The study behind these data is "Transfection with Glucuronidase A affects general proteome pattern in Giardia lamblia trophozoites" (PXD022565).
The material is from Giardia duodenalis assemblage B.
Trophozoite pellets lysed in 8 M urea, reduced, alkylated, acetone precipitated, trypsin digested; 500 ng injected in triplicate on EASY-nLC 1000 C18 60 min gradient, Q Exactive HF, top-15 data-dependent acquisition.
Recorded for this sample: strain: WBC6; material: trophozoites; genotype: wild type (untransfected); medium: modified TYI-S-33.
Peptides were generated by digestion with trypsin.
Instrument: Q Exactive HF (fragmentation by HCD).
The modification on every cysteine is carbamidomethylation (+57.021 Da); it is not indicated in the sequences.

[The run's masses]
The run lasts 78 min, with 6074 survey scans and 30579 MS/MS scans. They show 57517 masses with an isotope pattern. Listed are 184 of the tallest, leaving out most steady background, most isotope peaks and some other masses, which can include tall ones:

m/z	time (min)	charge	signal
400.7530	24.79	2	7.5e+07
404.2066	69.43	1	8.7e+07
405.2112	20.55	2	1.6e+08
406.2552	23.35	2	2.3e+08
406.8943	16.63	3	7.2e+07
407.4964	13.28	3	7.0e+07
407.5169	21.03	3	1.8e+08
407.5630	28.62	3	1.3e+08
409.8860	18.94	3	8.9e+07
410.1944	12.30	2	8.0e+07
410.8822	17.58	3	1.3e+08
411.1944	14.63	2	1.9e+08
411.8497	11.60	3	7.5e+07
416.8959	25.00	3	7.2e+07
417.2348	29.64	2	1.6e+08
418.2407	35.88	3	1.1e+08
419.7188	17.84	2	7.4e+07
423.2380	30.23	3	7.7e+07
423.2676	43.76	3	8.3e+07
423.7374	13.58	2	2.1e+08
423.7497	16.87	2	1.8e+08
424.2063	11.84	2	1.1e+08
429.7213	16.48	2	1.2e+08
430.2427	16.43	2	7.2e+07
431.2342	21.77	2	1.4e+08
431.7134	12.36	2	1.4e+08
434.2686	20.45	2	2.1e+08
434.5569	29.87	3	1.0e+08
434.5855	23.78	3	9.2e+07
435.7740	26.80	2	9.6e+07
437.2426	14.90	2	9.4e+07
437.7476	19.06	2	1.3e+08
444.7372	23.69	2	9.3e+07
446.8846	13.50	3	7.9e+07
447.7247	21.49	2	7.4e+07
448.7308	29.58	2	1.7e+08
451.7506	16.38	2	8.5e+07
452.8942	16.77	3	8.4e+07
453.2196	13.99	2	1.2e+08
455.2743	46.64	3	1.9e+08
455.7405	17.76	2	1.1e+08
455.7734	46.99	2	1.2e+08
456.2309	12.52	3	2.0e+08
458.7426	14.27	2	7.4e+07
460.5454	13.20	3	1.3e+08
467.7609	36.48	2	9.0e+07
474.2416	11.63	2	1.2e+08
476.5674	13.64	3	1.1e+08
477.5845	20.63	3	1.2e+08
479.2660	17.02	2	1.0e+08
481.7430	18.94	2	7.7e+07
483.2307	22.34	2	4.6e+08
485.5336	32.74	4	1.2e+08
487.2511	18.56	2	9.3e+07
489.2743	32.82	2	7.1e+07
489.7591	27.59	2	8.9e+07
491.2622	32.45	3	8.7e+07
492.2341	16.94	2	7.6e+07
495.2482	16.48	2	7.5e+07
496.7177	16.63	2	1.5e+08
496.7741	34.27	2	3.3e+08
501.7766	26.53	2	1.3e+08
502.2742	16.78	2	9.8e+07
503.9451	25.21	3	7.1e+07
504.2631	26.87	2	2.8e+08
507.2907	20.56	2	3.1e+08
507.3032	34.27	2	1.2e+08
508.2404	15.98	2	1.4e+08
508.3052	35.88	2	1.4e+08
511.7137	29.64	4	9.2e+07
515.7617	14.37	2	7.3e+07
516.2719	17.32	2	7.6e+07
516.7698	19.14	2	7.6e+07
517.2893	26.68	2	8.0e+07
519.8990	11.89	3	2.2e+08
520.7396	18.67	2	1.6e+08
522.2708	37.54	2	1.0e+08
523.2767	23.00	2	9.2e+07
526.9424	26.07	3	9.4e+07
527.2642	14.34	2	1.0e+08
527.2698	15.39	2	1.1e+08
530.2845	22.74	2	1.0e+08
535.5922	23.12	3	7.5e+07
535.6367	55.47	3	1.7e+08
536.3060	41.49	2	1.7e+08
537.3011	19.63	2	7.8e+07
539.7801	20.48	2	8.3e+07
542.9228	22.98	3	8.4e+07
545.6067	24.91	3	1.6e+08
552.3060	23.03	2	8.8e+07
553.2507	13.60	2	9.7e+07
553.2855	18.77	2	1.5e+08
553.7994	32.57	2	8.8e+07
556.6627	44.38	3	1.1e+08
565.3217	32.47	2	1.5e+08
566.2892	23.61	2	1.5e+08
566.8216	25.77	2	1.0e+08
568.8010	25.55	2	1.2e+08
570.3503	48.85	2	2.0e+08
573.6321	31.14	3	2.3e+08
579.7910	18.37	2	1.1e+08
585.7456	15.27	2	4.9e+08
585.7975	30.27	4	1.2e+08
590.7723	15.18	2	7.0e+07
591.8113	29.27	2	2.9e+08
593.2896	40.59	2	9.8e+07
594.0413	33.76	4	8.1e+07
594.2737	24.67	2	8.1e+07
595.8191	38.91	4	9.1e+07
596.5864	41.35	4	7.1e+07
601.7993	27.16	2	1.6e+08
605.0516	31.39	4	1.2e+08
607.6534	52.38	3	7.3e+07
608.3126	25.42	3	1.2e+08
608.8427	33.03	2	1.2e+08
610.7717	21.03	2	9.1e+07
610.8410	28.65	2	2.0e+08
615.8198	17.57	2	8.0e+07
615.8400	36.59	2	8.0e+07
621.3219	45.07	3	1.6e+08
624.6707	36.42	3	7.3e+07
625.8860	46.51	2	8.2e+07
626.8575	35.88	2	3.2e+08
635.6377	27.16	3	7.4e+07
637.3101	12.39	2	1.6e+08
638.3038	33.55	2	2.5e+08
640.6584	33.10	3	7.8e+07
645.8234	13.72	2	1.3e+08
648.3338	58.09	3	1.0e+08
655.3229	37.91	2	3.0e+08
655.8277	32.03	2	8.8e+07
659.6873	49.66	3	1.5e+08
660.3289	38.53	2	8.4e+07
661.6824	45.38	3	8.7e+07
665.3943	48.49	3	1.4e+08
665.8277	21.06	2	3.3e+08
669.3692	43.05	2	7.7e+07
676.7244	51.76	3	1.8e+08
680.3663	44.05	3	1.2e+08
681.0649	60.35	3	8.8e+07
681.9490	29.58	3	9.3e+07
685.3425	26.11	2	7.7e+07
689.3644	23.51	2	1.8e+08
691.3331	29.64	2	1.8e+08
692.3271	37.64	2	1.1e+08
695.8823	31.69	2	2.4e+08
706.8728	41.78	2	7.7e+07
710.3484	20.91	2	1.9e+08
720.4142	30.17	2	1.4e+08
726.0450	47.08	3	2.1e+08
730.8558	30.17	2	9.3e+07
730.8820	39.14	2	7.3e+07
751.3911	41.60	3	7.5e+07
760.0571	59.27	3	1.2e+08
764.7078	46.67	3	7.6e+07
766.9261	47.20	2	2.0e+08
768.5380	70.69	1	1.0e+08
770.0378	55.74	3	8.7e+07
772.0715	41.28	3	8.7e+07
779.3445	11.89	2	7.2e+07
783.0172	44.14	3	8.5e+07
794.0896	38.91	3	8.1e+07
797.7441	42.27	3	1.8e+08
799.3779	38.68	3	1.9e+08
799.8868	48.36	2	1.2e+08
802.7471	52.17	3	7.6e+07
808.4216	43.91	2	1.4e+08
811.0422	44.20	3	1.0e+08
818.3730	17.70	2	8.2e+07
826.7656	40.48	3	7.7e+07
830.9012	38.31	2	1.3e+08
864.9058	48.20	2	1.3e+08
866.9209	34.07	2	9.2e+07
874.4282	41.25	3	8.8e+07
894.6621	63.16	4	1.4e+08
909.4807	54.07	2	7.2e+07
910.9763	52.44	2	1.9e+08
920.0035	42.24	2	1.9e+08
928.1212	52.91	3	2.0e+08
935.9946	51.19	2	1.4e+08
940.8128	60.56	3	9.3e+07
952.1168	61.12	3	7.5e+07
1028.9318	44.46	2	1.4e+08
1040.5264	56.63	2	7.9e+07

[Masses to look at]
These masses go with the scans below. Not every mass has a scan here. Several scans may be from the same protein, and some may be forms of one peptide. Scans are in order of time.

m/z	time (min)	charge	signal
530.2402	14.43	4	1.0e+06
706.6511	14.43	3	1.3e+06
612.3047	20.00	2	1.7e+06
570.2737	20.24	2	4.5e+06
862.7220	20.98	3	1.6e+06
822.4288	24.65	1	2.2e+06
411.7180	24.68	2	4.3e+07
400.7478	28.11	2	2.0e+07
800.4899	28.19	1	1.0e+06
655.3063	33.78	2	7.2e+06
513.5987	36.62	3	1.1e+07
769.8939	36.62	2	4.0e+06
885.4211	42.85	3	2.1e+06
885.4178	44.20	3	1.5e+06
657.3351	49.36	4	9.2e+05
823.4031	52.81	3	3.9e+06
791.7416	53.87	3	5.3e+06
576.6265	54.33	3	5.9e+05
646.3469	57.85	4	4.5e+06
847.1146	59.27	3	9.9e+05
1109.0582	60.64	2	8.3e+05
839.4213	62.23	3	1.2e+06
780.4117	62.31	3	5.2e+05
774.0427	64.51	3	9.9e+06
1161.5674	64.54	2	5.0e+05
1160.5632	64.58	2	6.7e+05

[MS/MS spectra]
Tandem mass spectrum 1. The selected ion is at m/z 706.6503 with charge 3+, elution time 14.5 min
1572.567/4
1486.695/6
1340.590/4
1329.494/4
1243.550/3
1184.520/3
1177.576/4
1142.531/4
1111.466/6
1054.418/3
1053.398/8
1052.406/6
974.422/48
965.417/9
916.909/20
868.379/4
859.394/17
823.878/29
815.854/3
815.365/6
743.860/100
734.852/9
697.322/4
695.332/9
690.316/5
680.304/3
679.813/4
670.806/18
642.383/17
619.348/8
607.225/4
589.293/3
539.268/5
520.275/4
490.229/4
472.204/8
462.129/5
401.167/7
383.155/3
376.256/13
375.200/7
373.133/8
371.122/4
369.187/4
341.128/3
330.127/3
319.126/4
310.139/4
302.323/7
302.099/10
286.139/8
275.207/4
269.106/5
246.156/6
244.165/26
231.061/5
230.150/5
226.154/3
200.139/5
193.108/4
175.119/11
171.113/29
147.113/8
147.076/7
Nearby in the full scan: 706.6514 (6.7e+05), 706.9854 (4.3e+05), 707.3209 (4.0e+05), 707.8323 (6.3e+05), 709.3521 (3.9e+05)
Top candidate: AVDDACPPDASREDQDTKK
Est. probability: 99%
Annotation:
- 743.860: y13²⁺
- 974.422: y17²⁺
- 823.878: y14²⁺
- 171.113: b2
- 916.909: y16²⁺
- 859.394: y15²⁺
- 376.256: y3
- 302.099: internal DDA
- 695.332: y12²⁺
- 734.852: y13-H2O²⁺
- 965.417: y17-H2O²⁺
- 286.139: b3
- 472.204: b5
- 373.133: internal EDQ
- 619.348: y5
- 147.113: y1
- 401.167: b4
- 815.365: y14-NH3²⁺
- 231.061: internal DD
- 462.129: internal DDAC
- 230.150: internal TK
- 1177.576: y10
- 275.207: y2
- 310.139: internal PPD
- 589.293: y10²⁺
- 383.155: b4-H2O
- 330.127: internal VDD

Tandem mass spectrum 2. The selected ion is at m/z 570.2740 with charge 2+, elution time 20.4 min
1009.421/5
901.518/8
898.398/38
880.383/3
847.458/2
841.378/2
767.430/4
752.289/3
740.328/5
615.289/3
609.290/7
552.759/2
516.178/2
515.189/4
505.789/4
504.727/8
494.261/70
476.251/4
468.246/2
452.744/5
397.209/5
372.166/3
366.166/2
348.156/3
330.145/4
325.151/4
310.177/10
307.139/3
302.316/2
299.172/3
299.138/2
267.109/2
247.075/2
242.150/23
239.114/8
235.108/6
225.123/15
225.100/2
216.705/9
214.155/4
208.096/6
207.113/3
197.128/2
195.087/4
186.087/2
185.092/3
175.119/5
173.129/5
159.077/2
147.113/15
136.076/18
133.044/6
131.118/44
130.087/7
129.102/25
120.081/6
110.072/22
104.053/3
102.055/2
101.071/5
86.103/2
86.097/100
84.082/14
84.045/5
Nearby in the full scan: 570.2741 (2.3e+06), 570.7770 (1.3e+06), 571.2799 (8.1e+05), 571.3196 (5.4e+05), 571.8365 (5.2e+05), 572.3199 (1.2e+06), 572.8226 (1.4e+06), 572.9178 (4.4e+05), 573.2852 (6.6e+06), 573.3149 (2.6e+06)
Top candidate: LQGTMDPSYK
Est. probability: 99%
Annotation:
- 86.097: L/I immonium
- 494.261: y4
- 898.398: y8
- 129.102: y1-H2O
- 242.150: b2
- 136.076: Y immonium
- 225.123: b2-NH3
- 147.113: y1
- 84.082: K-NH3 immonium
- 310.177: y2
- 504.727: y9-H2O²⁺
- 130.087: y1-NH3
- 609.290: y5
- 84.045: Q-NH3 immonium
- 1009.421: y9-NH3
- 397.209: y3
- 740.328: y6
- 101.071: Q immonium
- 330.145: internal PSY-H2O
- 214.155: a2
- 476.251: y4-H2O
- 880.383: y8-H2O
- 104.053: M immonium
- 299.172: b3
- 185.092: internal PS
- 348.156: internal PSY
- 841.378: y7
- 247.075: internal MD
- 159.077: internal GT
- 186.087: internal QG

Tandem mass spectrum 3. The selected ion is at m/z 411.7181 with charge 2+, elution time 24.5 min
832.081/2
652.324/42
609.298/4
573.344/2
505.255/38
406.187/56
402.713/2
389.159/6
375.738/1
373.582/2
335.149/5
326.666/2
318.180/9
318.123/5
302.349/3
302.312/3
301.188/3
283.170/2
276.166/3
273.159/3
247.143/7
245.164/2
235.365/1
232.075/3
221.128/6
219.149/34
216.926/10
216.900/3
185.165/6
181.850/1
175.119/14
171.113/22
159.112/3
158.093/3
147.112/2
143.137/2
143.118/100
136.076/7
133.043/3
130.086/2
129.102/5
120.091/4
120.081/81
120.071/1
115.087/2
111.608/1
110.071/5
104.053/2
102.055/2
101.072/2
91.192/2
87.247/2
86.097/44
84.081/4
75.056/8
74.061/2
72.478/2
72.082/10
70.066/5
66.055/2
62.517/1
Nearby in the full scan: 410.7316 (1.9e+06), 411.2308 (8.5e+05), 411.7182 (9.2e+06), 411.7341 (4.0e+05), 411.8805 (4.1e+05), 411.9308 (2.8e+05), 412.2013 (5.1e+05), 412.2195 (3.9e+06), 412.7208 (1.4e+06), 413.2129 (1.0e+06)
Top candidate: GIFVACR
Est. probability: 99%
Annotation:
- 143.118: a2
- 120.081: F immonium
- 406.187: y3
- 86.097: L/I immonium
- 652.324: y5
- 505.255: y4
- 219.149: internal FV-CO
- 171.113: b2
- 175.119: y1
- 72.082: V immonium
- 318.180: b3
- 247.143: internal FV
- 389.159: y3-NH3
- 335.149: y2
- 318.123: y2-NH3
- 232.075: internal AC
- 133.043: C(cam) immonium
- 158.093: y1-NH3
- 402.713: prec-H2O²⁺
- 326.666: y5²⁺

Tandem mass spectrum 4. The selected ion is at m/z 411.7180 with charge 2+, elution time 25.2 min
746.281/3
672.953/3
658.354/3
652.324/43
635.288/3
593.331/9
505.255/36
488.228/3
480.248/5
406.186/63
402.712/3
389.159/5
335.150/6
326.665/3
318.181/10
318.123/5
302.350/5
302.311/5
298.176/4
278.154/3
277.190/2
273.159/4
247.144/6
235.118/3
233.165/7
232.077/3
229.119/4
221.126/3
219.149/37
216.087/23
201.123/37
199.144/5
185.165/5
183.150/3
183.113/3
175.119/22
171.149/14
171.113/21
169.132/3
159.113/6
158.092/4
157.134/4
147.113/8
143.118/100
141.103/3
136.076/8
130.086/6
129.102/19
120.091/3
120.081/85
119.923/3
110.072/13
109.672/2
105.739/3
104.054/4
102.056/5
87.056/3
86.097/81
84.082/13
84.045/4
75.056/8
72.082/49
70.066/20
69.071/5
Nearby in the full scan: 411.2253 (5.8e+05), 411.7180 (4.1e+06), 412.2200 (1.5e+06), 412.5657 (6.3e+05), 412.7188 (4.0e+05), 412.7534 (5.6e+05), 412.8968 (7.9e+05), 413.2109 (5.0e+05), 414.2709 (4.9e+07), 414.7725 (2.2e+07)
Same precursor as scan 3. The peaks in common include that scan's b2, b3, y1, y2, y3, y4, y5 and y5²⁺.
Top candidate: GIFVACR
Est. probability: 99%
Annotation:
- 143.118: a2
- 120.081: F immonium
- 86.097: L/I immonium
- 406.186: y3
- 72.082: V immonium
- 652.324: y5
- 219.149: internal FV-CO
- 505.255: y4
- 175.119: y1
- 171.113: b2
- 318.181: b3
- 247.144: internal FV
- 335.150: y2
- 318.123: y2-NH3
- 389.159: y3-NH3
- 158.092: y1-NH3
- 402.712: prec-H2O²⁺
- 326.665: y5²⁺
- 232.077: internal AC
- 488.228: y4-NH3

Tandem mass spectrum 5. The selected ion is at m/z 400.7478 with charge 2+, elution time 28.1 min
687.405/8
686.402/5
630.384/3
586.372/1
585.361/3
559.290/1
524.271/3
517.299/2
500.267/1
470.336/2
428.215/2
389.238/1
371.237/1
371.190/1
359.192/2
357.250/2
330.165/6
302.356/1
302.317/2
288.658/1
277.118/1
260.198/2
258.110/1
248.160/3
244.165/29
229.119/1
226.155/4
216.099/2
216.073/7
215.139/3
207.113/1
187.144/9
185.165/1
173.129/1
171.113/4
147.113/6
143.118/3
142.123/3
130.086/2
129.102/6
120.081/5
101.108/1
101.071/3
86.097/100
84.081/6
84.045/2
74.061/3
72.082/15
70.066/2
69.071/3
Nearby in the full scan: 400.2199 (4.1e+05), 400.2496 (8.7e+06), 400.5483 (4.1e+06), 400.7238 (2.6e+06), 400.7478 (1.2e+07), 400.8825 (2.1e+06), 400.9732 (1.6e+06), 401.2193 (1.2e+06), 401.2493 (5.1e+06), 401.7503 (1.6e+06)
Top candidate: LGLQELK
Est. probability: 99%
Protein: ADP-ribosylation factor (QR46_4134, A0A132NP56)
Annotation:
- 86.097: L/I immonium
- 687.405: y6
- 84.081: K-NH3 immonium
- 129.102: y1-H2O
- 147.113: y1
- 171.113: b2
- 143.118: a2
- 630.384: y5
- 524.271: b5-NH3
- 101.071: Q immonium
- 260.198: y2
- 84.045: E-H2O immonium
- 130.086: y1-NH3
- 428.215: internal GLQE
- 517.299: y4
- 389.238: y3
- 258.110: internal QE
- 101.108: K immonium
- 500.267: y4-NH3
Likely also present: ITDILPK (2+, m/z 400.25): b2 215.139, y2 244.165, b3 330.165, y3 357.250, y4 470.336, y5 585.361

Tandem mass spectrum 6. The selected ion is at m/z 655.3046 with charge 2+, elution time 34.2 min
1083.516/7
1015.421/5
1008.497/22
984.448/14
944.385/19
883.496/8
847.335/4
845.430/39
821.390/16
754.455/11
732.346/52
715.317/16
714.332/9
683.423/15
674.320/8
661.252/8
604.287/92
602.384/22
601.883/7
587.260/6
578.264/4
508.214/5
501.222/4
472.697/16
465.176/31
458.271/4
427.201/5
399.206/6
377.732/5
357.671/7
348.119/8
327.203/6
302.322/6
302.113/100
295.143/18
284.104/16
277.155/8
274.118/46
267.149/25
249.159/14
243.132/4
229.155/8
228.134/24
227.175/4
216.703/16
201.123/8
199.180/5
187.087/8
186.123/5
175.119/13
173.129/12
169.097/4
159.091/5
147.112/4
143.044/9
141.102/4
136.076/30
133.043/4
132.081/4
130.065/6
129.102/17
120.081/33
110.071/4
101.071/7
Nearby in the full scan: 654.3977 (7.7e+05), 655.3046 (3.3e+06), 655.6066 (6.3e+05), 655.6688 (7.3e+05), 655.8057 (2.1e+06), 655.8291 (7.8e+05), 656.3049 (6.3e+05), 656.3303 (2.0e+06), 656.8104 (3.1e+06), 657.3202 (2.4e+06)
Top candidate: DWYIQPTCAR
Est. probability: 99%
Protein: ADP-ribosylation factor (QR46_4134, A0A132NP56)
Annotation:
- 302.113: b2
- 604.287: y5
- 732.346: y6
- 274.118: a2
- 845.430: y7
- 465.176: b3
- 136.076: Y immonium
- 1008.497: y8
- 715.317: y6-NH3
- 284.104: b2-H2O
- 249.159: internal YI-CO
- 175.119: y1
- 714.332: y6-H2O
- 277.155: internal YI
- 101.071: Q immonium
- 357.671: y6-H2O²⁺
- 587.260: y5-NH3
- 159.091: W immonium
- 133.043: C(cam) immonium
- 578.264: b4
Likely also present: INVYFNEAAGGR (2+, m/z 655.83): b2 228.134, b3 327.203, y7 674.320, y8 821.390, y9 984.448, y10 1083.516

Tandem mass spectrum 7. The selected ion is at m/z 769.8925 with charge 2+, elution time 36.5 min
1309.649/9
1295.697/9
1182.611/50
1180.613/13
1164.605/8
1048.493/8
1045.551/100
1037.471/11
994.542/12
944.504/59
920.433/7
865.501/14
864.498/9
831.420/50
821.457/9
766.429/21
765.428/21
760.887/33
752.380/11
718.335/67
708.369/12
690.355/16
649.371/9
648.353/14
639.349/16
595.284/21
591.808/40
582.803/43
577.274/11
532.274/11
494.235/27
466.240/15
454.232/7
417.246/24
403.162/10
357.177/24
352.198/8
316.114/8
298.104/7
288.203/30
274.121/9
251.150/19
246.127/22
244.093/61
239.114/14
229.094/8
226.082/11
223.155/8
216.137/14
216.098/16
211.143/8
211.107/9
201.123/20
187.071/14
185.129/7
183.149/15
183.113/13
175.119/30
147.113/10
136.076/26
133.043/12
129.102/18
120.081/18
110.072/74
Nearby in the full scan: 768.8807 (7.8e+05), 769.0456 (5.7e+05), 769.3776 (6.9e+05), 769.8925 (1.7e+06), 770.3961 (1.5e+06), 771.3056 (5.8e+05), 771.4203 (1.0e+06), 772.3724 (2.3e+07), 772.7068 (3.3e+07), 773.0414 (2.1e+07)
Top candidate: NELHTLLGEDELR
Est. probability: 99%
Protein: ADP-ribosylation factor (QR46_4134, A0A132NP56)
Annotation:
- 1045.551: y9
- 110.072: H immonium
- 718.335: y6
- 244.093: b2
- 944.504: y8
- 831.420: y7
- 1182.611: y10
- 582.803: y10-H2O²⁺
- 591.808: y10²⁺
- 760.887: prec-H2O²⁺
- 175.119: y1
- 288.203: y2
- 494.235: b4
- 357.177: b3
- 417.246: y3
- 595.284: b5
- 251.150: internal LH
- 690.355: b6-H2O
- 216.098: a2
- 639.349: y11-H2O²⁺
- 466.240: a4
- 239.114: internal HT
- 648.353: y11²⁺
- 187.071: internal GE
- 708.369: b6
- 532.274: y4
- 577.274: b5-H2O
- 226.082: b2-H2O
- 821.457: b7
- 1295.697: y11
- 352.198: internal LHT
- 1164.605: y10-H2O
- 223.155: internal LH-CO

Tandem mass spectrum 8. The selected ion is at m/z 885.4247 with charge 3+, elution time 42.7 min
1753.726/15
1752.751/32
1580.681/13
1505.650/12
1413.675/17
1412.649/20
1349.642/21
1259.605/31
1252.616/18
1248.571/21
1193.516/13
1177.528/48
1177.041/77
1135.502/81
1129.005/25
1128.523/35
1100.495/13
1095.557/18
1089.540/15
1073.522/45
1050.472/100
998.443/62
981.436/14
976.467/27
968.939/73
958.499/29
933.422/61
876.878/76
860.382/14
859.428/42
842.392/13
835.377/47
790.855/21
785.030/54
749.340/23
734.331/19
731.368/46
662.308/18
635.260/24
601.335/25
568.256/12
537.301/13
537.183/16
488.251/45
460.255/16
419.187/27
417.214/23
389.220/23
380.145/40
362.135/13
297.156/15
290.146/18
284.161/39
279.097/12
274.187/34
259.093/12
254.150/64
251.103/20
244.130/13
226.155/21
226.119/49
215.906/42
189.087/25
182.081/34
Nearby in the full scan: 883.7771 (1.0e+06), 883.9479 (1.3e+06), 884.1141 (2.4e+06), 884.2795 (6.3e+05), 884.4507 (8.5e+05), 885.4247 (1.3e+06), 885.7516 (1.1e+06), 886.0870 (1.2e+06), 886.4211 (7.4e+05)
Top candidate: TSLPGVYAIGDCATIHYTVTDEDR
Est. probability: 90%
Annotation:
- 1050.472: y18²⁺
- 1135.502: y9
- 1177.041: y21²⁺
- 876.878: y15²⁺
- 968.939: y17²⁺
- 254.150: internal PGV
- 998.443: y8
- 933.422: y16²⁺
- 785.030: y21³⁺
- 835.377: y7
- 488.251: internal PGVYA
- 284.161: b3-H2O
- 1128.523: y20²⁺
- 1752.751: y15
- 419.187: y3
- 601.335: internal PGVYAI
- 189.087: b2
- 635.260: y5
- 417.214: internal PGVY
- 790.855: y13²⁺
- 1349.642: y11
- 734.331: y6
- 290.146: y2
- 537.301: b6-H2O
- 568.256: y9²⁺
Likely also present: YTDMWDVQGGLDDVR (2+, m/z 885.39): y2 274.187, b3 380.145, y7 731.368, y8 859.428, y9 958.499, y10 1073.522, y11 1259.605

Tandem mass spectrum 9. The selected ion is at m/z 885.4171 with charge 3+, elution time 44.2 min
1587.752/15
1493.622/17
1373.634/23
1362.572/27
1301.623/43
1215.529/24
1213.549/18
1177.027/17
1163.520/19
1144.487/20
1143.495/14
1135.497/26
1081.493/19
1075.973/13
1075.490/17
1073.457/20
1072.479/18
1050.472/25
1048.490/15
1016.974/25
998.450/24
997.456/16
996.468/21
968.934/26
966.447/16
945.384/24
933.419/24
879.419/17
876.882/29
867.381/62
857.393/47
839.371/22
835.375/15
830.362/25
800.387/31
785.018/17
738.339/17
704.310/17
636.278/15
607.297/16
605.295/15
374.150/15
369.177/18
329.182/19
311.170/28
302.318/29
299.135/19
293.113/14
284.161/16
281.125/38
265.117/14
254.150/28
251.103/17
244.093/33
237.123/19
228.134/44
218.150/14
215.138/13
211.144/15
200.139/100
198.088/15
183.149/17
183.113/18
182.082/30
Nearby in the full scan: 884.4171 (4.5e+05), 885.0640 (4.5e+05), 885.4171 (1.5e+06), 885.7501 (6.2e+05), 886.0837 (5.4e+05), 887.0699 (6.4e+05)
Same precursor as scan 8. The peaks in common include that scan's y7, y8, y9, y15²⁺, y16²⁺, y17²⁺, y18²⁺ and y21²⁺.
Top candidate: TSLPGVYAIGDCATIHYTVTDEDR
Est. probability: 90%
Annotation:
- 876.882: y15²⁺
- 1135.497: y9
- 968.934: y17²⁺
- 1050.472: y18²⁺
- 998.450: y8
- 933.419: y16²⁺
- 839.371: y14-H2O²⁺
- 1177.027: y21²⁺
- 879.419: prec-H2O³⁺
- 284.161: b3-H2O
- 835.375: y7

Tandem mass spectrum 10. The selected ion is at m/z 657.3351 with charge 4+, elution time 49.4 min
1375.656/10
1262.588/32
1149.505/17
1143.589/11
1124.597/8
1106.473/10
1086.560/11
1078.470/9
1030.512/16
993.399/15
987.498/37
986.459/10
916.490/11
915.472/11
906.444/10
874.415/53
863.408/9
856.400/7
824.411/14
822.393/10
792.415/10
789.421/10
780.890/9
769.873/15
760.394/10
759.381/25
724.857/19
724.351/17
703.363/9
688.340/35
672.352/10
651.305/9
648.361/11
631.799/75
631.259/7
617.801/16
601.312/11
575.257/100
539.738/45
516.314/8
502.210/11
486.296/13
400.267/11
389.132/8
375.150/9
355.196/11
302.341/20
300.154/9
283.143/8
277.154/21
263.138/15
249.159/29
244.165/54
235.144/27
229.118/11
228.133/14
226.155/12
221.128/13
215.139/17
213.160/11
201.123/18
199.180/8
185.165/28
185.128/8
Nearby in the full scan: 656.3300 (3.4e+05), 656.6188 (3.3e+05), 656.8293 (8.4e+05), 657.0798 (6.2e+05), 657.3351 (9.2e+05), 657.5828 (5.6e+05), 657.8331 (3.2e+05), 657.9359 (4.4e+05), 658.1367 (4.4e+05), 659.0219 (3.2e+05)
Top candidate: HYYQNTDALIYVIDSADLEPKR selected as M+2
Est. probability: 65%
Protein: ADP-ribosylation factor (QR46_4134, A0A132NP56), if the peptide is right
Annotation:
- 1030.512: y9
- 993.399: b8
- 915.472: y8
- 1143.589: y10
- 400.267: y3
- 1106.473: b9
- 703.363: y12²⁺

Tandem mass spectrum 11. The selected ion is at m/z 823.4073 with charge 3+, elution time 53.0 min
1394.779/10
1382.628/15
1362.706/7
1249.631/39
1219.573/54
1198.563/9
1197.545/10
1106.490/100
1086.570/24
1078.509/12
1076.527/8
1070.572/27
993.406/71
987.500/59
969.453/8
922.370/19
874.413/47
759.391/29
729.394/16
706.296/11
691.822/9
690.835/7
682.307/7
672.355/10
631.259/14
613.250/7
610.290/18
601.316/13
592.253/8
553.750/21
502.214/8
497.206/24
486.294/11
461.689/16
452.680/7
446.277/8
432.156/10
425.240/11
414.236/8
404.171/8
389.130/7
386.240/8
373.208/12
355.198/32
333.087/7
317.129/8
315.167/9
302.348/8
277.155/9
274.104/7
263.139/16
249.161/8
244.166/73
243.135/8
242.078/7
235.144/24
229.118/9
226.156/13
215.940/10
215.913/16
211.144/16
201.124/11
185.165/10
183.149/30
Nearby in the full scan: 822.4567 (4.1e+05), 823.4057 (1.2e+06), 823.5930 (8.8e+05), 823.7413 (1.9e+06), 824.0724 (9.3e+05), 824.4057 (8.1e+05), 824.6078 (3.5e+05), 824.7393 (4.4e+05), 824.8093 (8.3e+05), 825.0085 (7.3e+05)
Top candidate: HYYQNTDALIYVIDSADLEPK
Est. probability: 99%
Protein: ADP-ribosylation factor (QR46_4134, A0A132NP56)
Annotation:
- 1106.490: b9
- 244.166: y2
- 993.406: b8
- 987.500: y9
- 1219.573: b10
- 874.413: y8
- 1249.631: y11
- 355.198: y3-H2O
- 759.391: y7
- 497.206: b8²⁺
- 1086.570: y10
- 235.144: internal YV-CO
- 553.750: b9²⁺
- 922.370: b7
- 610.290: b10²⁺
- 461.689: b7²⁺
- 729.394: y13-H2O²⁺
- 263.139: internal YV
- 1382.628: b11
- 226.156: y2-H2O
- 601.316: y5
- 373.208: y3
- 486.294: y4
- 706.296: b5
- 201.124: internal ID-CO
- 672.355: y6
- 277.155: internal IY
- 691.822: b11²⁺
- 229.118: internal ID
- 249.161: internal IY-CO
- 592.253: b4
- 243.135: internal LE
- 404.171: b6²⁺
- 452.680: b7-H2O²⁺
- 389.130: internal DSAD
- 1362.706: y12
- 274.104: internal DSA

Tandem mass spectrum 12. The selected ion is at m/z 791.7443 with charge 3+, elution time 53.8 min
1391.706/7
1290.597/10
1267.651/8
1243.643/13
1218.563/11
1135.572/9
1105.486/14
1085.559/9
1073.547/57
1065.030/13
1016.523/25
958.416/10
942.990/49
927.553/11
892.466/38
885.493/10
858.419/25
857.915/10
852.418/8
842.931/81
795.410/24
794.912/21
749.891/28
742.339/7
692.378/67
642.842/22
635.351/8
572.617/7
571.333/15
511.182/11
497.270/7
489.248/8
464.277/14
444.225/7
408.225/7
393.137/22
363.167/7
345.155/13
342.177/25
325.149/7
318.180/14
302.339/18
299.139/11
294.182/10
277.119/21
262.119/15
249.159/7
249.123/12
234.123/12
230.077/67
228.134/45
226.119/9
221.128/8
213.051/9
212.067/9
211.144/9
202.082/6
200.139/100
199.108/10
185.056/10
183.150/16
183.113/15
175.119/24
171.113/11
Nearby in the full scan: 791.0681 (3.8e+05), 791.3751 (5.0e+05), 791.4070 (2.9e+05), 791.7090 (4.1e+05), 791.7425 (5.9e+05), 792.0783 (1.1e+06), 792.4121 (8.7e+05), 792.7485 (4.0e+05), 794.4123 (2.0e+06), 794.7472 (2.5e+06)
Top candidate: NINFTVWDVGGQDSIRPLWR
Est. probability: 99%
Protein: ADP-ribosylation factor (QR46_4134, A0A132NP56)
Annotation:
- 200.139: a2
- 842.931: y14²⁺
- 692.378: y12²⁺
- 1073.547: y18²⁺
- 942.990: y16²⁺
- 228.134: b2
- 892.466: y15²⁺
- 749.891: y13²⁺
- 342.177: b3
- 858.419: b7-NH3
- 1016.523: y17²⁺
- 175.119: y1
- 642.842: y11²⁺
- 183.150: internal PL-CO
- 262.119: internal NF
- 571.333: y4
- 464.277: y7²⁺
- 1065.030: y18-NH3²⁺
- 345.155: internal NFT-H2O
- 234.123: internal NF-CO
- 249.123: internal FT
- 927.553: y7
- 211.144: internal PL
- 221.128: internal FT-CO
- 1267.651: y11-NH3
- 489.248: b4
- 363.167: internal NFT
- 325.149: b3-NH3

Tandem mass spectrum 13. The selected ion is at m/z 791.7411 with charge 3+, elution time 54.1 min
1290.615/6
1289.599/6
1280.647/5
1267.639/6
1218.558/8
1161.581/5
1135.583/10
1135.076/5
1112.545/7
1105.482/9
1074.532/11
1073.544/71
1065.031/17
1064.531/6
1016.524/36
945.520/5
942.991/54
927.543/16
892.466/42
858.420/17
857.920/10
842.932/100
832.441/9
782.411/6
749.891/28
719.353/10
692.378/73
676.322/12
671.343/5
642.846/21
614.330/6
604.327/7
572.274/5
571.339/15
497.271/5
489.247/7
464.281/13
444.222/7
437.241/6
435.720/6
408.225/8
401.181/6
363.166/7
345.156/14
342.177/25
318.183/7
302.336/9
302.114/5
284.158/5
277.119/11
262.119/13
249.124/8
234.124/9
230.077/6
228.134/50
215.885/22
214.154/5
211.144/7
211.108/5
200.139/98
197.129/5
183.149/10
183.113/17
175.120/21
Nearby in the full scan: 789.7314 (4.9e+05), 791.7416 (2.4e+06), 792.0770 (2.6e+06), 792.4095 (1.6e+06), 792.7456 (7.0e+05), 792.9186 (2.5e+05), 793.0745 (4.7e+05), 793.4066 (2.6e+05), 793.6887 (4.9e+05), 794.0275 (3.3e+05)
Same precursor as scan 12 and at about the same time. The peaks in common include scan 12's y11²⁺, y12²⁺, y13²⁺, y14²⁺, y15²⁺, y16²⁺, y17²⁺ and y18²⁺.
Top candidate: NINFTVWDVGGQDSIRPLWR
Est. probability: 99%
Protein: ADP-ribosylation factor (QR46_4134, A0A132NP56)
Annotation:
- 842.932: y14²⁺
- 200.139: a2
- 692.378: y12²⁺
- 1073.544: y18²⁺
- 942.991: y16²⁺
- 228.134: b2
- 892.466: y15²⁺
- 1016.524: y17²⁺
- 749.891: y13²⁺
- 342.177: b3
- 642.846: y11²⁺
- 175.120: y1
- 858.420: b7-NH3
- 1065.031: y18-NH3²⁺
- 571.339: y4
- 345.156: internal NFT-H2O
- 464.281: y7²⁺
- 262.119: internal NF
- 183.149: internal PL-CO
- 234.124: internal NF-CO
- 249.124: internal FT
- 211.144: internal PL
- 489.247: b4
- 363.166: internal NFT
- 1064.531: y18-H2O²⁺
- 401.181: internal VWD
- 614.330: y10²⁺
- 302.114: internal WD
- 211.108: b2-NH3

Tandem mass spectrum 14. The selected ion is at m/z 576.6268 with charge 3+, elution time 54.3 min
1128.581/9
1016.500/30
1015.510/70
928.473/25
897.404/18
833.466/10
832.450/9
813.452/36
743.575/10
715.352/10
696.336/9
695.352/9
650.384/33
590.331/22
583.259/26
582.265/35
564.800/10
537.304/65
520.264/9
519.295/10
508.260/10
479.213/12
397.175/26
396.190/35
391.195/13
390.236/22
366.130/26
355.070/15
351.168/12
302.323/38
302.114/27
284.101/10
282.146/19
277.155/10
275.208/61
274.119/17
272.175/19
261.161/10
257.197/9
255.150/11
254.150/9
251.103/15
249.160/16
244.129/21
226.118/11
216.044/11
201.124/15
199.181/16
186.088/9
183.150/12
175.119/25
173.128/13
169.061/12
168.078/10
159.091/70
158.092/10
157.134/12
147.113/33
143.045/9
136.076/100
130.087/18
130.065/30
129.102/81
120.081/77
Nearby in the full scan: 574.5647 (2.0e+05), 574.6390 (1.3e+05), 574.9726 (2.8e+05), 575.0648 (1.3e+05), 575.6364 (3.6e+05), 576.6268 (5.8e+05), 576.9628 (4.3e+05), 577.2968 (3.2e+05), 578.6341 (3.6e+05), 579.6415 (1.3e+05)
Top candidate: QGLDWLSDYIFDKK
Est. probability: 99%
Protein: ADP-ribosylation factor (QR46_4134, A0A132NP56)
Annotation:
- 136.076: Y immonium
- 129.102: y1-H2O
- 120.081: F immonium
- 159.091: W immonium
- 1015.510: y8
- 537.304: y4
- 275.208: y2
- 813.452: y6
- 582.265: b5-H2O
- 396.190: b4-H2O
- 650.384: y5
- 147.113: y1
- 302.114: internal DW
- 397.175: b4-NH3
- 366.130: internal SDY
- 583.259: b5-NH3
- 928.473: y7
- 390.236: y3
- 244.129: internal DK
- 282.146: b3-NH3
- 897.404: b8-H2O
- 130.087: y1-NH3
- 274.119: internal DW-CO
- 249.160: internal YI-CO
- 201.124: internal LS
- 173.128: internal LS-CO
- 391.195: internal FDK
- 169.061: b2-NH3
- 479.213: internal LSDY
- 277.155: internal YI
- 564.800: y9²⁺
- 715.352: y11²⁺
- 168.078: b2-H2O
- 261.161: internal IF
- 158.092: a2
- 519.295: y4-H2O
- 508.260: y8²⁺
- 1128.581: y9
- 257.197: y2-H2O
- 186.088: b2
- 696.336: b6-NH3
- 695.352: b6-H2O

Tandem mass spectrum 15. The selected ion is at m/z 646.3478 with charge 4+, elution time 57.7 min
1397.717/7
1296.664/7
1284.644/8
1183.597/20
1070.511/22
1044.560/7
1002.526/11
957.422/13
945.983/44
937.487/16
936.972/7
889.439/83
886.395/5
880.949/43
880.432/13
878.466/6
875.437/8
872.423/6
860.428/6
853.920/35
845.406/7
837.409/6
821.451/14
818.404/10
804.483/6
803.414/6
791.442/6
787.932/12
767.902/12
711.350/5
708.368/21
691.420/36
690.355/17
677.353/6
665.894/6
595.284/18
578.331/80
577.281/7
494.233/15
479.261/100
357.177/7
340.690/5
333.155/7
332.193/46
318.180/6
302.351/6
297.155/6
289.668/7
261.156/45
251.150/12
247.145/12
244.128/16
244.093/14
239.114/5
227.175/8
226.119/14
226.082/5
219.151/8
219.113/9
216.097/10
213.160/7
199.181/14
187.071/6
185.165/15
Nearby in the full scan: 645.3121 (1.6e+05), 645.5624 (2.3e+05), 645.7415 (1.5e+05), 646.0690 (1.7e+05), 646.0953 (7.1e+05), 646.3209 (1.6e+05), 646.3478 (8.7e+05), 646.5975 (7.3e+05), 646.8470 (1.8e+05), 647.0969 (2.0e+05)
Top candidate: NELHTLLGEDELRDAALLVFANK selected as M+1
Est. probability: 99%
Protein: ADP-ribosylation factor (QR46_4134, A0A132NP56)
Annotation:
- 479.261: y4
- 889.439: b16²⁺
- 578.331: y5
- 332.193: y3
- 261.156: y2
- 945.983: b17²⁺
- 691.420: y6
- 853.920: b15²⁺
- 708.368: b6
- 595.284: b5
- 690.355: b6-H2O
- 244.128: y2-NH3
- 185.165: internal LV-CO
- 494.233: b4
- 244.093: b2
- 199.181: internal LL-CO
- 821.451: b7
- 880.432: b16-H2O²⁺
- 787.932: y14²⁺
- 251.150: internal LH
- 247.145: internal VF
- 1002.526: b18²⁺
- 818.404: b14²⁺
- 216.097: a2
- 219.113: internal FA
- 219.151: internal VF-CO
- 227.175: internal LL
- 333.155: internal FAN
- 577.281: b5-H2O
- 1044.560: y19²⁺
- 936.972: b17-H2O²⁺
- 357.177: b3
- 289.668: y5²⁺
- 845.406: b15-NH3²⁺
- 213.160: internal LV
- 187.071: internal GE
- 318.180: internal VFA
- 665.894: y12²⁺
- 878.466: b8
- 226.082: b2-H2O
- 239.114: internal HT

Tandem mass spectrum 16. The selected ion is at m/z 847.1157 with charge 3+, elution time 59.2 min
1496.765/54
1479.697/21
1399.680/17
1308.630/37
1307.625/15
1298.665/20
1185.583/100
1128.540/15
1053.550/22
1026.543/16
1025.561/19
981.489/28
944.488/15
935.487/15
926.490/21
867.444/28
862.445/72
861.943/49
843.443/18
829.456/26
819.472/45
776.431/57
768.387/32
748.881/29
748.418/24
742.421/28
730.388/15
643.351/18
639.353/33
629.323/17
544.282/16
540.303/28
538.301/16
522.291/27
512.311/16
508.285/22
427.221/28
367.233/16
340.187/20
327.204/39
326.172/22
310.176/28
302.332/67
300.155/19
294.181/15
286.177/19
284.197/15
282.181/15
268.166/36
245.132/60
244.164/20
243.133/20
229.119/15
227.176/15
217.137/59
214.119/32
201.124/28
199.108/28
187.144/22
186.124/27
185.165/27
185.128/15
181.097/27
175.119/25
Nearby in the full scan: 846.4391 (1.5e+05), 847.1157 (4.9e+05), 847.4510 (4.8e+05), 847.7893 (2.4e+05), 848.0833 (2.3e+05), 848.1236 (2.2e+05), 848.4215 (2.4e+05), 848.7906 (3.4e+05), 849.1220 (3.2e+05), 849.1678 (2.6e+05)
Top candidate: LMLGEVVTTVPTIGFNVETVEYK
Est. probability: 99%
Protein: ADP-ribosylation factor (QR46_4134, A0A132NP56)
Annotation:
- 1185.583: y10
- 245.132: b2
- 217.137: a2
- 1496.765: y13
- 768.387: y6
- 748.881: y13²⁺
- 742.421: b7
- 310.176: y2
- 981.489: y8
- 867.444: y7
- 926.490: b9-H2O
- 1298.665: y11
- 1025.561: b10-H2O
- 300.155: internal LGE
- 643.351: b6
- 544.282: b5
- 1128.540: y9

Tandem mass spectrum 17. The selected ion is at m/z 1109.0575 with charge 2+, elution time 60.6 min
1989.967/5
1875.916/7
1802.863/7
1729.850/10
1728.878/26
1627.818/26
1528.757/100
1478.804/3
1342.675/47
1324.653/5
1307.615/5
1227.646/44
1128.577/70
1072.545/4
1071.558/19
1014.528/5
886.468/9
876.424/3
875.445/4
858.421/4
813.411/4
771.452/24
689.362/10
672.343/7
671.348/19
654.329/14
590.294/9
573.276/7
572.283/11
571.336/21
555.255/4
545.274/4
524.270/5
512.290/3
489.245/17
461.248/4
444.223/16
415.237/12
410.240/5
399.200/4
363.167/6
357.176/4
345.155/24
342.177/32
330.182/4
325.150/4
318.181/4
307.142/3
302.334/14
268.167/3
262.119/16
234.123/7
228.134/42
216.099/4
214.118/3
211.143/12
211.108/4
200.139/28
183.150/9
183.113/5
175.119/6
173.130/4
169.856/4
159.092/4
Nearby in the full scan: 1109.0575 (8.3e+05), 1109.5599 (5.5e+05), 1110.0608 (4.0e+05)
Compared with scan 13, this peptide measures about 156.10 Da lighter. Recurring here: that scan's b2, b3 and b4. Shifted by that mass: scan 13's y4 to 415.237 (y3 here).
Top candidate: NINFTVWDVGGQDSIRPLW
Est. probability: 99%
Protein: ADP-ribosylation factor (QR46_4134, A0A132NP56)
Annotation:
- 1528.757: y13
- 1128.577: y10
- 1342.675: y12
- 1227.646: y11
- 228.134: b2
- 342.177: b3
- 200.139: a2
- 1627.818: y14
- 1728.878: y15
- 345.155: internal NFT-H2O
- 771.452: y6
- 571.336: y4
- 1071.558: y9
- 671.348: b6-H2O
- 489.245: b4
- 262.119: internal NF
- 415.237: y3
- 211.143: internal PL
- 572.283: b5-H2O
- 689.362: b6
- 590.294: b5
- 183.150: internal PL-CO
- 886.468: y7
- 1802.863: b16
- 234.123: internal NF-CO
- 672.343: b6-NH3
- 363.167: internal NFT
- 1014.528: y8
- 1324.653: y12-H2O
- 1989.967: y17
- 325.150: b3-NH3
- 875.445: b7
- 159.092: W immonium
- 858.421: b7-NH3
- 461.248: a4
- 211.108: b2-NH3
- 318.181: y2
- 214.118: internal VGG

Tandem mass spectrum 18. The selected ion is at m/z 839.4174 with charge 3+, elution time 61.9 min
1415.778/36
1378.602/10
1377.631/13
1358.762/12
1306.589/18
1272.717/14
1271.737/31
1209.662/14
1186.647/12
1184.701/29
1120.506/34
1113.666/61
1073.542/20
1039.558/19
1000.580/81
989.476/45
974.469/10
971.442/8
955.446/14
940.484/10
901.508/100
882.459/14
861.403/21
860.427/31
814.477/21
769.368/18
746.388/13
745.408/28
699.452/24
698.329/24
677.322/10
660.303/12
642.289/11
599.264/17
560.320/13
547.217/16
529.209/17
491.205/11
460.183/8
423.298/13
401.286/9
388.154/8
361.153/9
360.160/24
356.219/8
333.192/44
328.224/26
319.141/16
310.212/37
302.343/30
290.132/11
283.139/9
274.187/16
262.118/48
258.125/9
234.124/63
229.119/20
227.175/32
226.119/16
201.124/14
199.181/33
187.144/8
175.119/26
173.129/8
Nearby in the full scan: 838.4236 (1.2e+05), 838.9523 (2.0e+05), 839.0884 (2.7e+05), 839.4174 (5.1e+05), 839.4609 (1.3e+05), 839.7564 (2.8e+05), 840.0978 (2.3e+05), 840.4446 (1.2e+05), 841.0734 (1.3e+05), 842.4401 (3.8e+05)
Top candidate: ILTLPQGGCVVAWMEDGQNIWK selected as M+1
Est. probability: 99%
Annotation:
- 989.476: y8
- 333.192: y2
- 310.212: b3-H2O
- 1120.506: y9
- 199.181: a2
- 227.175: b2
- 860.427: y7
- 745.408: y6
- 328.224: b3
- 1039.558: b10
- 1306.589: y10
- 599.264: internal PQGGCV
- 1209.662: b12
- 423.298: b4-H2O
- 560.320: y4
- 1377.631: y11
- 940.484: b9
- 283.139: internal PQG
- 971.442: y8-H2O

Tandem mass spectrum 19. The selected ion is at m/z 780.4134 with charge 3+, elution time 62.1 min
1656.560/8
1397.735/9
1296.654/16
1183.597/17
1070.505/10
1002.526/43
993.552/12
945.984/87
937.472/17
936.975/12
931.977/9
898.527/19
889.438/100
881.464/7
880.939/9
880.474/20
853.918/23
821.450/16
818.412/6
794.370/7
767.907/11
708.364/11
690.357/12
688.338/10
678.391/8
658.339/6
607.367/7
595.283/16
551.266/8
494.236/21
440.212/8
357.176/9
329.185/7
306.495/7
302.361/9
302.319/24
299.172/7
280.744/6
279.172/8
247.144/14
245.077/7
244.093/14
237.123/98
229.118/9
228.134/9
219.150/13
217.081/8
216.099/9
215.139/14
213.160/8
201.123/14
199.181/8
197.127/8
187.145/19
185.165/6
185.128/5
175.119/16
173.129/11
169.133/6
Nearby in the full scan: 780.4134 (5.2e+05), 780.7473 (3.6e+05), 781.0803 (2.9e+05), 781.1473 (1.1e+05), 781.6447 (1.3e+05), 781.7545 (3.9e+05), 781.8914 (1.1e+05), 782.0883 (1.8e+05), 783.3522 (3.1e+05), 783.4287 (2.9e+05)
Against scan 7, the neutral mass is about 800.45 Da heavier. Recurring here: that scan's b2, b3, b4, b5, b6 and b7.
Top candidate: NELHTLLGEDELRDAALLVFA
Est. probability: 99%
Protein: ADP-ribosylation factor (QR46_4134, A0A132NP56)
Annotation:
- 889.438: b16²⁺
- 237.123: y2
- 945.984: b17²⁺
- 1002.526: b18²⁺
- 853.918: b15²⁺
- 494.236: b4
- 187.145: internal TL-CO
- 937.472: b17-NH3²⁺
- 595.283: b5
- 821.450: b7
- 247.144: internal VF
- 244.093: b2
- 215.139: internal TL
- 219.150: internal VF-CO
- 690.357: b6-H2O
- 936.975: b17-H2O²⁺
- 708.364: b6
- 357.176: b3
- 216.099: a2
- 217.081: internal ED-CO
- 197.127: internal TL-H2O
- 213.160: internal LV
- 329.185: a3
- 245.077: internal ED
- 185.165: internal LV-CO
- 185.128: internal AL

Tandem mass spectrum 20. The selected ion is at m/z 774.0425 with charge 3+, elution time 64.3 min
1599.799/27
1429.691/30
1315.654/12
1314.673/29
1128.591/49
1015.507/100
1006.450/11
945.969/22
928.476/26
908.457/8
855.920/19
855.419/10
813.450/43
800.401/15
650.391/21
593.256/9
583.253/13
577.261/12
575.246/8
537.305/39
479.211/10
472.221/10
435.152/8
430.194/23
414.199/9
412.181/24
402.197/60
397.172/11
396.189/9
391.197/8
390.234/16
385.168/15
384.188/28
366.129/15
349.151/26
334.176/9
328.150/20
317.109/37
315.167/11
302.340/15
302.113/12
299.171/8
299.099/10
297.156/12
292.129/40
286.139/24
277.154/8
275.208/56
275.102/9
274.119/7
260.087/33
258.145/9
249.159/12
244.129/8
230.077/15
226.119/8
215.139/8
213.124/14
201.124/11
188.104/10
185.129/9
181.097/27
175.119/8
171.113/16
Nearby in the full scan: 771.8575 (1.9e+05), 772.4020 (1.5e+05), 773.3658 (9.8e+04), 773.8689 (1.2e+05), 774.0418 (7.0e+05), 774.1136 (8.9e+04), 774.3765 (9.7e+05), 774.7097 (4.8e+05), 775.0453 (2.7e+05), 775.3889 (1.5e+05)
Compared with scan 14, this peptide measures about 592.25 Da heavier. The peaks in common include that scan's y2, y3, y4, y5, y6, y7, y8 and y9.
Top candidate: SGDGLYQGLDWLSDYIFDKK
Est. probability: 99%
Protein: ADP-ribosylation factor (QR46_4134, A0A132NP56)
Annotation:
- 1015.507: y8
- 402.197: a5
- 275.208: y2
- 1128.591: y9
- 813.450: y6
- 292.129: internal YQ
- 537.305: y4
- 317.109: b4
- 260.087: b3
- 1429.691: y11
- 1314.673: y10
- 1599.799: y13
- 349.151: internal YQG
- 928.476: y7
- 286.139: internal DGL
- 412.181: b5-H2O
- 430.194: b5
- 945.969: y15²⁺
- 650.391: y5
- 855.920: y14-NH3²⁺
- 390.234: y3
- 171.113: internal GL
- 800.401: y13²⁺
- 366.129: internal SDY
- 230.077: internal GDG
- 302.113: internal DW
- 249.159: internal LY-CO
- 1006.450: b10
- 201.124: internal LS
- 855.419: y14-H2O²⁺
- 472.221: internal GLDW
- 479.211: internal LSDY
- 299.099: b4-H2O
- 414.199: internal QGLD
- 334.176: internal GLY
- 593.256: b6
- 277.154: internal LY
- 299.171: internal QGL
- 575.246: b6-H2O
- 244.129: internal DK
- 391.197: internal FDK
- 274.119: internal DW-CO

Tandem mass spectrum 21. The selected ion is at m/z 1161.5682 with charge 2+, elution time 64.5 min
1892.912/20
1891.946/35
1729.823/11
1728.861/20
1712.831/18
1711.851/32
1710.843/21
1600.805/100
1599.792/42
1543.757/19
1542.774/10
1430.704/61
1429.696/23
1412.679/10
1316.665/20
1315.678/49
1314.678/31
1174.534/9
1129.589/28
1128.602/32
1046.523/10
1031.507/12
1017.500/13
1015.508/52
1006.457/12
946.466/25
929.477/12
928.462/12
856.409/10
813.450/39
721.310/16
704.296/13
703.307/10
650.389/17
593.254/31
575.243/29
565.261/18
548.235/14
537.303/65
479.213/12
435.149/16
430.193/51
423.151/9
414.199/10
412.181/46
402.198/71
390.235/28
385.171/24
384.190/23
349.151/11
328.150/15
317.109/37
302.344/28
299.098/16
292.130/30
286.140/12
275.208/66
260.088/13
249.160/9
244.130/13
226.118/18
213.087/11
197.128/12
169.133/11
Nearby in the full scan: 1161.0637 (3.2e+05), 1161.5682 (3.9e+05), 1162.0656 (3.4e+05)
Top candidate: SGDGLYQGLDWLSDYIFDKK selected as M+2
Est. probability: 99%
Protein: ADP-ribosylation factor (QR46_4134, A0A132NP56)
Annotation:
- 1600.805: y13 13C
- 402.198: a5
- 275.208: y2
- 537.303: y4
- 1430.704: y11 13C
- 1015.508: y8
- 430.193: b5
- 1315.678: y10 13C
- 412.181: b5-H2O
- 1599.792: y13
- 813.450: y6
- 317.109: b4
- 1128.602: y9
- 1711.851: y14-NH3 13C
- 1314.678: y10
- 593.254: b6
- 292.130: internal YQ
- 575.243: b6-H2O
- 390.235: y3
- 1429.696: y11
- 1710.843: y14-NH3
- 565.261: a6
- 650.389: y5
- 721.310: b7
- 299.098: b4-H2O
- 244.130: internal DK
- 260.088: b3
- 704.296: b7-NH3
- 928.462: y7
- 479.213: internal LSDY
- 1006.457: b10
- 286.140: internal DGL
- 349.151: internal YQG
- 414.199: internal QGLD
- 1542.774: y12
- 1412.679: y11-NH3
- 703.307: b7-H2O
- 1174.534: b11-H2O

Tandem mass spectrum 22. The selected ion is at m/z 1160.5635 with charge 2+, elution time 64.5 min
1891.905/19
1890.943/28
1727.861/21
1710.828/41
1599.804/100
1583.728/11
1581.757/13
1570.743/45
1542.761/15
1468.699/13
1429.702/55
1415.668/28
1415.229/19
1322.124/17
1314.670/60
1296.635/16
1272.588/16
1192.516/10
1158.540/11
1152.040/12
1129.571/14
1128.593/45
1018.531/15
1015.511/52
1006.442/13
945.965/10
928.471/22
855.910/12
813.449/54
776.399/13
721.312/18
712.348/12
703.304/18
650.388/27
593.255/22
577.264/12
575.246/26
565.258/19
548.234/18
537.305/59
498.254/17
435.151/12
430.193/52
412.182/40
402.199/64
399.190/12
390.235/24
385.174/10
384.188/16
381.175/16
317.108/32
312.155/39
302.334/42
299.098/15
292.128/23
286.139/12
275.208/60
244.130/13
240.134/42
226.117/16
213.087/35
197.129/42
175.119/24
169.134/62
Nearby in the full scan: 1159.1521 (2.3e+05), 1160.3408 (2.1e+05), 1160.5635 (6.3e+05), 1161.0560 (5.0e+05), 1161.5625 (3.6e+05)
The same neutral mass as scan 20, at another charge and at about the same time. Recurring here: that scan's y6, y7, y8, y9, y10, y11, y13 and y15²⁺.
Top candidate: SGDGLYQGLDWLSDYIFDKK
Est. probability: 99%
Protein: ADP-ribosylation factor (QR46_4134, A0A132NP56)
Annotation:
- 1599.804: y13
- 402.199: a5
- 1314.670: y10
- 275.208: y2
- 537.305: y4
- 1429.702: y11
- 813.449: y6
- 1015.511: y8
- 430.193: b5
- 1128.593: y9
- 1710.828: y14-NH3
- 412.182: b5-H2O
- 317.108: b4
- 650.388: y5
- 575.246: b6-H2O
- 390.235: y3
- 292.128: internal YQ
- 928.471: y7
- 593.255: b6
- 1727.861: y14
- 565.258: a6
- 703.304: b7-H2O
- 721.312: b7
- 299.098: b4-H2O
- 1006.442: b10
- 244.130: internal DK
- 1152.040: prec-NH3²⁺
- 286.139: internal DGL
- 1192.516: b11
- 945.965: y15²⁺

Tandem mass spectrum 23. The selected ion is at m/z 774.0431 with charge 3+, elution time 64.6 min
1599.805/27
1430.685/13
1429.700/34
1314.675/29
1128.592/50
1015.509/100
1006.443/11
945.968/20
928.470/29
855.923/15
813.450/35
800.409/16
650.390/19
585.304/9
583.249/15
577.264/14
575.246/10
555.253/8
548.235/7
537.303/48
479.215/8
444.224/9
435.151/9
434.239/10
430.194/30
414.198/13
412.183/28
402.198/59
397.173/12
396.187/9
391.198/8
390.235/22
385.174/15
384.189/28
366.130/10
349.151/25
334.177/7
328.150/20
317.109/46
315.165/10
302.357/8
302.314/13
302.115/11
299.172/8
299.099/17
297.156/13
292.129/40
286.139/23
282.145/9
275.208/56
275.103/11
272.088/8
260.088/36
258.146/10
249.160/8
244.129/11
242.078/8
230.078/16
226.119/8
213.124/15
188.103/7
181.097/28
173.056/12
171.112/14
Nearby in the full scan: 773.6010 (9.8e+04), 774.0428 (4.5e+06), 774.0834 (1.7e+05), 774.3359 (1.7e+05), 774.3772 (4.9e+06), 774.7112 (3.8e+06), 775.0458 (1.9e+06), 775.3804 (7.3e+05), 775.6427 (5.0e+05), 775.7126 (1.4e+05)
Same precursor as scan 20 and at about the same time. Shared peaks include scan 20's y7, y8, y9, y10, y11, y13, y13²⁺ and y15²⁺.
Top candidate: SGDGLYQGLDWLSDYIFDKK
Est. probability: 99%
Protein: ADP-ribosylation factor (QR46_4134, A0A132NP56)
Annotation:
- 1015.509: y8
- 402.198: a5
- 275.208: y2
- 1128.592: y9
- 537.303: y4
- 317.109: b4
- 292.129: internal YQ
- 260.088: b3
- 813.450: y6
- 1429.700: y11
- 430.194: b5
- 928.470: y7
- 1314.675: y10
- 412.183: b5-H2O
- 1599.805: y13
- 349.151: internal YQG
- 286.139: internal DGL
- 390.235: y3
- 945.968: y15²⁺
- 650.390: y5
- 299.099: b4-H2O
- 800.409: y13²⁺
- 230.078: internal GDG
- 855.923: y14-NH3²⁺
- 171.112: internal GL
- 414.198: internal QGLD
- 173.056: internal GD
- 302.115: internal DW
- 244.129: internal DK
- 1006.443: b10
- 575.246: b6-H2O
- 366.130: internal SDY
- 391.198: internal FDK
- 242.078: b3-H2O
- 479.215: internal LSDY
- 299.172: internal QGL
- 334.177: internal GLY

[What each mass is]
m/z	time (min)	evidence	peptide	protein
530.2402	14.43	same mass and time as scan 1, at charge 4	AVDDACPPDASREDQDTKK	-
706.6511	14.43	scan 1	AVDDACPPDASREDQDTKK	-
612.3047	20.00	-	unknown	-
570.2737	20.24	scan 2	LQGTMDPSYK	-
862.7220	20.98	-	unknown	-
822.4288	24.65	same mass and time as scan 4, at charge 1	GIFVACR	-
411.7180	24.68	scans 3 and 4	GIFVACR	-
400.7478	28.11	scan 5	LGLQELK	ADP-ribosylation factor (A0A132NP56)
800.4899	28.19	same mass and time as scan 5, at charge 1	LGLQELK	ADP-ribosylation factor (A0A132NP56)
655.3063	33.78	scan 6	DWYIQPTCAR	ADP-ribosylation factor (A0A132NP56)
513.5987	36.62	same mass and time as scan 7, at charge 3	NELHTLLGEDELR	ADP-ribosylation factor (A0A132NP56)
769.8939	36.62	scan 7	NELHTLLGEDELR	ADP-ribosylation factor (A0A132NP56)
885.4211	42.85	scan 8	TSLPGVYAIGDCATIHYTVTDEDR	-
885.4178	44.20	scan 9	TSLPGVYAIGDCATIHYTVTDEDR	-
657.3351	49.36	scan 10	HYYQNTDALIYVIDSADLEPKR selected as M+2 (uncertain)	ADP-ribosylation factor (A0A132NP56), if the peptide is right
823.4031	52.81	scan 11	HYYQNTDALIYVIDSADLEPK	ADP-ribosylation factor (A0A132NP56)
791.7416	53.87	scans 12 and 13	NINFTVWDVGGQDSIRPLWR	ADP-ribosylation factor (A0A132NP56)
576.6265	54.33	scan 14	QGLDWLSDYIFDKK	ADP-ribosylation factor (A0A132NP56)
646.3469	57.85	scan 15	NELHTLLGEDELRDAALLVFANK selected as M+1	ADP-ribosylation factor (A0A132NP56)
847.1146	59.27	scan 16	LMLGEVVTTVPTIGFNVETVEYK	ADP-ribosylation factor (A0A132NP56)
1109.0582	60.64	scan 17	NINFTVWDVGGQDSIRPLW	ADP-ribosylation factor (A0A132NP56)
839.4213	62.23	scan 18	ILTLPQGGCVVAWMEDGQNIWK selected as M+1	-
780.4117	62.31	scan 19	NELHTLLGEDELRDAALLVFA	ADP-ribosylation factor (A0A132NP56)
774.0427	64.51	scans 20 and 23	SGDGLYQGLDWLSDYIFDKK	ADP-ribosylation factor (A0A132NP56)
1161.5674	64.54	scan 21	SGDGLYQGLDWLSDYIFDKK selected as M+2	ADP-ribosylation factor (A0A132NP56)
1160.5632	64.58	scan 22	SGDGLYQGLDWLSDYIFDKK	ADP-ribosylation factor (A0A132NP56)

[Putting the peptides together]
- Scans 5, 6, 7, 11, 12, 13, 14, 15, 16, 17, 19, 20, 21, 22 and 23: 11 peptides of ADP-ribosylation factor (QR46_4134, A0A132NP56). These scans cover residues 37-100, 107-129, 145-151 and 154-183 of its 218 residues. Scan 10 may belong here too.